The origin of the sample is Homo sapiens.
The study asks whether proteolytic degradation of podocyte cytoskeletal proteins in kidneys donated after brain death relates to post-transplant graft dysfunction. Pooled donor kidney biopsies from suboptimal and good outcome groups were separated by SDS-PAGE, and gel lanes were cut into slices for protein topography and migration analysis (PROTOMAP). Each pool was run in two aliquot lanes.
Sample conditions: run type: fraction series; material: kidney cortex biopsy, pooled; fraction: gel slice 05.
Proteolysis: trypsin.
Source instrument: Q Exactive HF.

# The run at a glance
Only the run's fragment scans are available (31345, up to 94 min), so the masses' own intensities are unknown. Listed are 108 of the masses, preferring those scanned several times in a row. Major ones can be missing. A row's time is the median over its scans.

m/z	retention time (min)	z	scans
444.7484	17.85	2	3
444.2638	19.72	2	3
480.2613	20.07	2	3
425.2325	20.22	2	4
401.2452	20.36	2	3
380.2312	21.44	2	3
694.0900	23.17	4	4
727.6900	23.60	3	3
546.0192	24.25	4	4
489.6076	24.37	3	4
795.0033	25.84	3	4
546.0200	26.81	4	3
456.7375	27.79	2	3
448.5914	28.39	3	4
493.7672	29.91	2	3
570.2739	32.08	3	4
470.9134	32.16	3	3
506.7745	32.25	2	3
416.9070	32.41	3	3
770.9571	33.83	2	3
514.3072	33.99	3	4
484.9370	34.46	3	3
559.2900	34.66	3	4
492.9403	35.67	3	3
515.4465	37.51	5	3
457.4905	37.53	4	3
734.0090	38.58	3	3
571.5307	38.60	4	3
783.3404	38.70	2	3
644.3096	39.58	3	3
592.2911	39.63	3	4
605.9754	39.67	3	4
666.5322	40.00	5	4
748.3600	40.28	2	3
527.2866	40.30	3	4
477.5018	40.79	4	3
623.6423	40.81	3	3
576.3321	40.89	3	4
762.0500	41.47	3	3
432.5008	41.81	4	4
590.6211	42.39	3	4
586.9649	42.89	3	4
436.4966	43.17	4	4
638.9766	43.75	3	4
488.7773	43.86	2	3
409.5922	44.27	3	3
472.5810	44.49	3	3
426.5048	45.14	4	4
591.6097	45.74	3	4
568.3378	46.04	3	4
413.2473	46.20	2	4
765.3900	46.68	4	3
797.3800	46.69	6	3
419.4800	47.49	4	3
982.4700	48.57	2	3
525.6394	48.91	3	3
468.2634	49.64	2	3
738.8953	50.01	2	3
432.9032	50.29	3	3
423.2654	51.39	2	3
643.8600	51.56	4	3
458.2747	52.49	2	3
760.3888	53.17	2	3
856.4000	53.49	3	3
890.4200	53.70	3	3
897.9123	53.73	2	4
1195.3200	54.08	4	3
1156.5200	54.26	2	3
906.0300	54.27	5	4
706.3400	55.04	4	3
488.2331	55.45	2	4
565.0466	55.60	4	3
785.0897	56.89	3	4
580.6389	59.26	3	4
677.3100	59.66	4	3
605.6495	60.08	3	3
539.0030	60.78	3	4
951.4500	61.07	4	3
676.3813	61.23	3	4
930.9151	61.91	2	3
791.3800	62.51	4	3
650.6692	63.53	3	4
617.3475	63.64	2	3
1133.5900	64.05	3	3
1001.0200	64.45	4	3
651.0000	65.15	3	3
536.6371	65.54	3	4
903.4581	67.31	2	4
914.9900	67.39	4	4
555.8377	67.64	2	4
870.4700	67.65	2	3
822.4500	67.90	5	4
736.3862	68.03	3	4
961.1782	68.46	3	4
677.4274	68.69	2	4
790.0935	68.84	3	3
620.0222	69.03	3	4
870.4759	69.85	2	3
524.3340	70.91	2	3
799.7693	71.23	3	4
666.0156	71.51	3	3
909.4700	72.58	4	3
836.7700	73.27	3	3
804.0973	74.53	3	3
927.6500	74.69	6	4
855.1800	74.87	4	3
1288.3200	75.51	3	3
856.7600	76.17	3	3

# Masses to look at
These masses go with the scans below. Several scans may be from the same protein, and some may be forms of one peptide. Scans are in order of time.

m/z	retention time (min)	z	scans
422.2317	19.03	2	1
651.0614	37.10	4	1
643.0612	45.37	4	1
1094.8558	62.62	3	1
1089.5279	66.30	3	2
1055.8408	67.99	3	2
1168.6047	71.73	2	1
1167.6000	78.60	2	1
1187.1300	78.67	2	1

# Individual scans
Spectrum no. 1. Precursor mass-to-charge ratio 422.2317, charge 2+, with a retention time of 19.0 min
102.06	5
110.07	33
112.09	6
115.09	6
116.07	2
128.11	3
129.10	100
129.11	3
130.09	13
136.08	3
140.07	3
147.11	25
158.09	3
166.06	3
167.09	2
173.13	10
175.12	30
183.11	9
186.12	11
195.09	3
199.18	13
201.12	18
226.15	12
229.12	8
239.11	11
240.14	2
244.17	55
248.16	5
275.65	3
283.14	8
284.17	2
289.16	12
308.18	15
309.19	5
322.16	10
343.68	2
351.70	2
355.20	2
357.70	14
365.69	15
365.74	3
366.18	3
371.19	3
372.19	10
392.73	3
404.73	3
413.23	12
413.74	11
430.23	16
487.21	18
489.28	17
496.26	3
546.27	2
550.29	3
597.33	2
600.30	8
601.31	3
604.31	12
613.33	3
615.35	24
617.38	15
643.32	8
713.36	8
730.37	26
Peak assignments:
mz,ion
102.06,imm E
129.10,y1-H2O
130.09,y1-NH3
147.11,y1
201.12,a2
226.15,y2-H2O
229.12,b2
244.17,y2
308.18,y6^2
355.20,y3-H2O
365.69,y7^2
372.19,internal GKGE
413.23,prec-H2O^2
430.23,y4
600.30,b6
615.35,y6
Candidates, best first:
1. LDGKGEPK	0.99
Protein: Ras GTPase-activating-like protein IQGAP2 (IQGAP2, Q13576)

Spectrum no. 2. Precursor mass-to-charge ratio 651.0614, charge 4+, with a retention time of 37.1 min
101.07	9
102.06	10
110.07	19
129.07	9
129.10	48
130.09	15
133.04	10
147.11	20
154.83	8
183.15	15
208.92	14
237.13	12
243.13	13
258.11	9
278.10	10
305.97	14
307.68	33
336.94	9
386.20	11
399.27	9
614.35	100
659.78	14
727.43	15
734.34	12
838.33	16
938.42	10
Peak assignments:
mz,ion
101.07,imm Q
102.06,imm E
110.07,imm H
129.10,y1-H2O
130.09,y1-NH3
147.11,y1
243.13,internal IE
307.68,y5^2
386.20,y3-H2O
614.35,y5
659.78,b11^2
727.43,y6
838.33,b14^2
Candidates, best first:
1. TPEEM(ox)KHSQSM(ox)IEDAQLPLEQK	0.60
Protein: Ras GTPase-activating-like protein IQGAP2 (IQGAP2, Q13576), if the peptide is right

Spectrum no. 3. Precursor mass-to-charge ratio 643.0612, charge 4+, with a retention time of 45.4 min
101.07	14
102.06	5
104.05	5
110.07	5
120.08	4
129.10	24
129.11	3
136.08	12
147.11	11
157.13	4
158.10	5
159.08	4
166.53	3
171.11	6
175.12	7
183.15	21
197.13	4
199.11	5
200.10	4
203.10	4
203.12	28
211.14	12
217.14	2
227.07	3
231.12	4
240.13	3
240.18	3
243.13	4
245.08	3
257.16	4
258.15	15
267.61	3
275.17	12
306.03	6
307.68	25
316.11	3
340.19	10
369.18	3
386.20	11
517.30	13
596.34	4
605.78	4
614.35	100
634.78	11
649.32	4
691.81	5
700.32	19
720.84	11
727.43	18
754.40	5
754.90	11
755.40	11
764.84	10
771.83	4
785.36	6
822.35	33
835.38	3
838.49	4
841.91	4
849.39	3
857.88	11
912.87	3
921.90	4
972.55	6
Peak assignments:
mz,ion
101.07,imm Q
102.06,imm E
104.05,imm M
110.07,imm H
129.10,y1-H2O
147.11,y1
171.11,a2
183.15,internal LP-CO
199.11,b2
200.10,internal AQ
211.14,internal LP
227.07,internal ED-H2O
243.13,internal IE
245.08,internal ED
257.16,y2-H2O
258.15,y2-NH3
275.17,y2
307.68,y5^2
316.11,internal EDA
340.19,internal PLE
386.20,y3-H2O
517.30,y4
596.34,y5-H2O
614.35,y5
634.78,b11-H2O^2
691.81,b12-NH3^2
700.32,b12^2
727.43,y6
764.84,b13^2
822.35,b14^2
835.38,b7-H2O
857.88,b15^2
921.90,b16^2
Candidates, best first:
1. TPEEMKHSQSMIEDAQLPLEQK	0.90
Protein: Ras GTPase-activating-like protein IQGAP2 (IQGAP2, Q13576)

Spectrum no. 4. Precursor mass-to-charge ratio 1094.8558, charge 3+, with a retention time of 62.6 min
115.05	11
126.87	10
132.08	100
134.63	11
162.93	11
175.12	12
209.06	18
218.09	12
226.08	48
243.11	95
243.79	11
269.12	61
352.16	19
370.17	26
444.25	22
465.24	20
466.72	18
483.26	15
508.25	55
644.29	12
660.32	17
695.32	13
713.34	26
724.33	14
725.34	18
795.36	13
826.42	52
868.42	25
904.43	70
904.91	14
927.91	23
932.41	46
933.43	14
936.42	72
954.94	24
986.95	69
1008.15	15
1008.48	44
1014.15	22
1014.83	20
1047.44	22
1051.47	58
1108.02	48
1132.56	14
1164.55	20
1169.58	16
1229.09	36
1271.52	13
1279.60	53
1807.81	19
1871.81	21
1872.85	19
Peak assignments:
mz,ion
175.12,y1
226.08,b2-NH3
243.11,b2
269.12,internal PGN
352.16,internal VDH
370.17,internal PGNT
444.25,y4-CH4SO
466.72,y8^2
483.26,internal PGNTL
508.25,y4
724.33,y6
725.34,b7
795.36,y7
868.42,y8-CH4SO
904.43,y17-CH4SO^2
927.91,y17-NH3^2
932.41,y8
936.42,y17^2
986.95,y18^2
1014.15,y28^3
1047.44,y9
1051.47,y19^2
1108.02,y20^2
1132.56,y21-CH4SO^2
1164.55,y21^2
1229.09,y22^2
1279.60,y23^2
Candidates, best first:
1. NQPGNTLTEILETPATAQQEVDHATDM(ox)VSR	0.90
Protein: Ras GTPase-activating-like protein IQGAP2 (IQGAP2, Q13576)

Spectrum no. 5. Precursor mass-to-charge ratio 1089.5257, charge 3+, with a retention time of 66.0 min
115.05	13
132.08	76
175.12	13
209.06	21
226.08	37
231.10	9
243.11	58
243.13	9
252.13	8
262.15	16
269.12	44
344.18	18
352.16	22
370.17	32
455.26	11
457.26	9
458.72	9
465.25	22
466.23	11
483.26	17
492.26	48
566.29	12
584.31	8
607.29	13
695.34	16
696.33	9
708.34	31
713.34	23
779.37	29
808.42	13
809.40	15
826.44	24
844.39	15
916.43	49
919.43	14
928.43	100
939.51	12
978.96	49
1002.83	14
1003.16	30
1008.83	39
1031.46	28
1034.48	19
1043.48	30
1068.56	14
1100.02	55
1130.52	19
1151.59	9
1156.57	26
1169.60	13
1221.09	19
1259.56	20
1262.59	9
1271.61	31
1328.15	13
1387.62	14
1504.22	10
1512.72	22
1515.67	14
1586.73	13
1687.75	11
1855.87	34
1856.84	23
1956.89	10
Relative to scan 4, the neutral mass is about 15.99 Da lighter. Recurring here: that scan's b2 and y1. Shifted by that mass, divided by the ion's charge: that scan's y4 to 492.26, y6 to 708.34, y7 to 779.37, y8 to 916.43, y8^2 to 458.72.
Peak assignments:
mz,ion
175.12,y1
226.08,b2-NH3
231.10,internal TE
243.11,b2
243.13,internal EI
262.15,y2
269.12,internal PGN
344.18,internal LTE
352.16,internal VDH
370.17,internal PGNT
457.26,internal LTEI
458.72,y8^2
483.26,internal PGNTL
492.26,y4
584.31,internal PGNTLT
607.29,y5
708.34,y6
779.37,y7
844.39,y15^2
916.43,y8
919.43,y17-H2O^2
928.43,y17^2
978.96,y18^2
1008.83,y28^3
1031.46,y9
1034.48,y19-H2O^2
1043.48,y19^2
1100.02,y20^2
1130.52,y10
1156.57,y21^2
1221.09,y22^2
1259.56,y11
1262.59,y23-H2O^2
1271.61,y23^2
1328.15,y24^2
1387.62,y12
1504.22,y28-NH3^2
1512.72,y28^2
1515.67,y13
1586.73,y14
1687.75,y15
1855.87,y17
1956.89,y18
Candidates, best first:
1. NQPGNTLTEILETPATAQQEVDHATDMVSR	0.99
Protein: Ras GTPase-activating-like protein IQGAP2 (IQGAP2, Q13576)

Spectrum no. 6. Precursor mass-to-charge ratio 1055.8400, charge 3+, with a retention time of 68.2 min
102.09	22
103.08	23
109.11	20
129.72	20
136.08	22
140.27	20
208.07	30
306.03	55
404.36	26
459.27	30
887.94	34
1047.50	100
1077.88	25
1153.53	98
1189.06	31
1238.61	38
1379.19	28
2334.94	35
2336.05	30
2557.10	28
Peak assignments:
mz,ion
136.08,imm Y
459.27,y3
887.94,y16^2
1047.50,y19^2
1153.53,y21^2
1189.06,y22^2
1238.61,y23^2
1379.19,y26^2
Candidates, best first:
1. YMNPAIVAPDGFDIIDMTAGGQINSDQRR	0.60
Protein: Ras GTPase-activating-like protein IQGAP2 (IQGAP2, Q13576), if the peptide is right

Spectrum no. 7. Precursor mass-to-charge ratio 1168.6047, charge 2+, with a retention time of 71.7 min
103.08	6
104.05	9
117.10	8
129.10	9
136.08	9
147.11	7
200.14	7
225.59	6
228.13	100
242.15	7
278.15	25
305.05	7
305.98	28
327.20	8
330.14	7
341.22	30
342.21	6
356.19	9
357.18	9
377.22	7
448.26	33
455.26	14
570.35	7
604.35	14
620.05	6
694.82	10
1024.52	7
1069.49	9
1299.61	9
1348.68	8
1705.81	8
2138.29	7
Peak assignments:
mz,ion
104.05,imm M
129.10,y1-H2O
136.08,imm Y
147.11,y1
200.14,a2
228.13,b2
242.15,internal QL
278.15,y2
327.20,internal GVAV
341.22,b3
356.19,internal QLN
357.18,internal IQD
377.22,y3
448.26,y4
455.26,b4
604.35,y6
1024.52,y9
1299.61,y11
Candidates, best first:
1. VQLNIQDLLQM(ox)QYEGVAVMK	0.99
Protein: Ras GTPase-activating-like protein IQGAP2 (IQGAP2, Q13576)

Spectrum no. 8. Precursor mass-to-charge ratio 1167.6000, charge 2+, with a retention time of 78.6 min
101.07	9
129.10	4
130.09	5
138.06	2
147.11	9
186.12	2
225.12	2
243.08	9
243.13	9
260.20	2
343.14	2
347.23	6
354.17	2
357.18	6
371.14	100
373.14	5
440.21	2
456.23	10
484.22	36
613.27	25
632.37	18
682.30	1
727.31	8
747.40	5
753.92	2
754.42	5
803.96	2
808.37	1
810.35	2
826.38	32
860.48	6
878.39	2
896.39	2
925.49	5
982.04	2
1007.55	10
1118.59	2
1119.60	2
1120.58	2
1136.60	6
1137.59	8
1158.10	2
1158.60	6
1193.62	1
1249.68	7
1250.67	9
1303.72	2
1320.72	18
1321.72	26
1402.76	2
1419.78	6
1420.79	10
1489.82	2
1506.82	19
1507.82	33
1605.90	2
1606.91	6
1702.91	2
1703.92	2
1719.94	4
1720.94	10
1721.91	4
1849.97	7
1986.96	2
Peak assignments:
mz,ion
101.07,imm Q
129.10,y1-H2O
130.09,y1-NH3
147.11,y1
260.20,y2
860.48,y16^2
896.39,b9-NH3
1158.10,prec-H2O^2
1158.60,prec-NH3^2
1402.76,y13-H2O
1420.79,y13
1702.91,y16-NH3
1703.92,y16-NH3 M+1
1719.94,y16
1720.94,y16 M+1
Candidates, best first:
1. ALGEDQVAETSAMSDVLKDILK as its M+1 isotope	0.45
2. TTPQQGASGPGRSPVGQARQPEK	0.15
Protein: C2 domain-containing protein 2 (C2CD2, Q9Y426), if the peptide is right

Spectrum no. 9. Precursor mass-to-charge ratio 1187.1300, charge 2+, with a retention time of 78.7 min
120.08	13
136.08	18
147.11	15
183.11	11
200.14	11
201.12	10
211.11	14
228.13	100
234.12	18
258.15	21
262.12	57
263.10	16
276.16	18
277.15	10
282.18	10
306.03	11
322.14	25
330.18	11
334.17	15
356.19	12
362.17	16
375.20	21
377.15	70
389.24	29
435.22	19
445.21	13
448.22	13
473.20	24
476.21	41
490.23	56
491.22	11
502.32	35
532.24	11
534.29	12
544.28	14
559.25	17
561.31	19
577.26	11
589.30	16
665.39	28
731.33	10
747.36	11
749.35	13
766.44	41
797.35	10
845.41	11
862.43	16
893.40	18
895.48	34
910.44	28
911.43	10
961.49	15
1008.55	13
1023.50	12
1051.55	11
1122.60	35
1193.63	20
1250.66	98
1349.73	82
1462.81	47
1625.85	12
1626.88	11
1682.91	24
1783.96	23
Peak assignments:
mz,ion
120.08,imm F
136.08,imm Y
147.11,y1
183.11,internal VT-H2O
200.14,a2
201.12,internal VT
211.11,b2-NH3
228.13,b2
234.12,internal NF-CO
258.15,y2-H2O
262.12,internal NF
263.10,internal FD
276.16,y2
277.15,internal YI
322.14,internal TGY
334.17,internal GYI
356.19,internal GANI
362.17,internal FDV
375.20,b3
377.15,internal NFD
389.24,y3
435.22,internal TGYI
473.20,b4-NH3
476.21,internal NFDV
490.23,b4
502.32,y4
561.31,a5
589.30,b5
665.39,y5
747.36,b7
766.44,y6
893.40,b8-NH3
895.48,y7
910.44,b8
1008.55,y8
1023.50,b9
1122.60,b10
1193.63,y10
1250.66,b12
1349.73,y12
1462.81,y13
1625.85,y14
1682.91,y15
1783.96,y16
Candidates, best first:
1. INFDVTGYIVGANIETYLLEK as its M+1 isotope	0.90
Protein: Myosin-10 (MYH10, P35580) (or a close relative)

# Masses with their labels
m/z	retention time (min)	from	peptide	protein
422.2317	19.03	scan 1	LDGKGEPK	IQGAP2
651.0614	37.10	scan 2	TPEEM(ox)KHSQSM(ox)IEDAQLPLEQK (uncertain)	IQGAP2, if the peptide is right
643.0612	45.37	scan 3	TPEEMKHSQSMIEDAQLPLEQK	IQGAP2
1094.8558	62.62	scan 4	NQPGNTLTEILETPATAQQEVDHATDM(ox)VSR	IQGAP2
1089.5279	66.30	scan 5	NQPGNTLTEILETPATAQQEVDHATDMVSR	IQGAP2
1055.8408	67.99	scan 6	YMNPAIVAPDGFDIIDMTAGGQINSDQRR (uncertain)	IQGAP2, if the peptide is right
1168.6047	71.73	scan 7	VQLNIQDLLQM(ox)QYEGVAVMK	IQGAP2
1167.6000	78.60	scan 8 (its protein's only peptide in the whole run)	ALGEDQVAETSAMSDVLKDILK as its M+1 isotope (only a guess)	C2CD2, if the peptide is right (rests on one peptide)
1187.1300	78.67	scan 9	INFDVTGYIVGANIETYLLEK as its M+1 isotope	MYH10 (or a close relative)

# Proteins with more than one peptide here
- Scans 1, 3, 4, 5 and 7: 4 peptides of Ras GTPase-activating-like protein IQGAP2 (IQGAP2, Q13576). These scans cover residues 1313-1342, 1349-1370, 1464-1471 and 1533-1552 of its 1575 residues. Scans 2 and 6 may belong here too.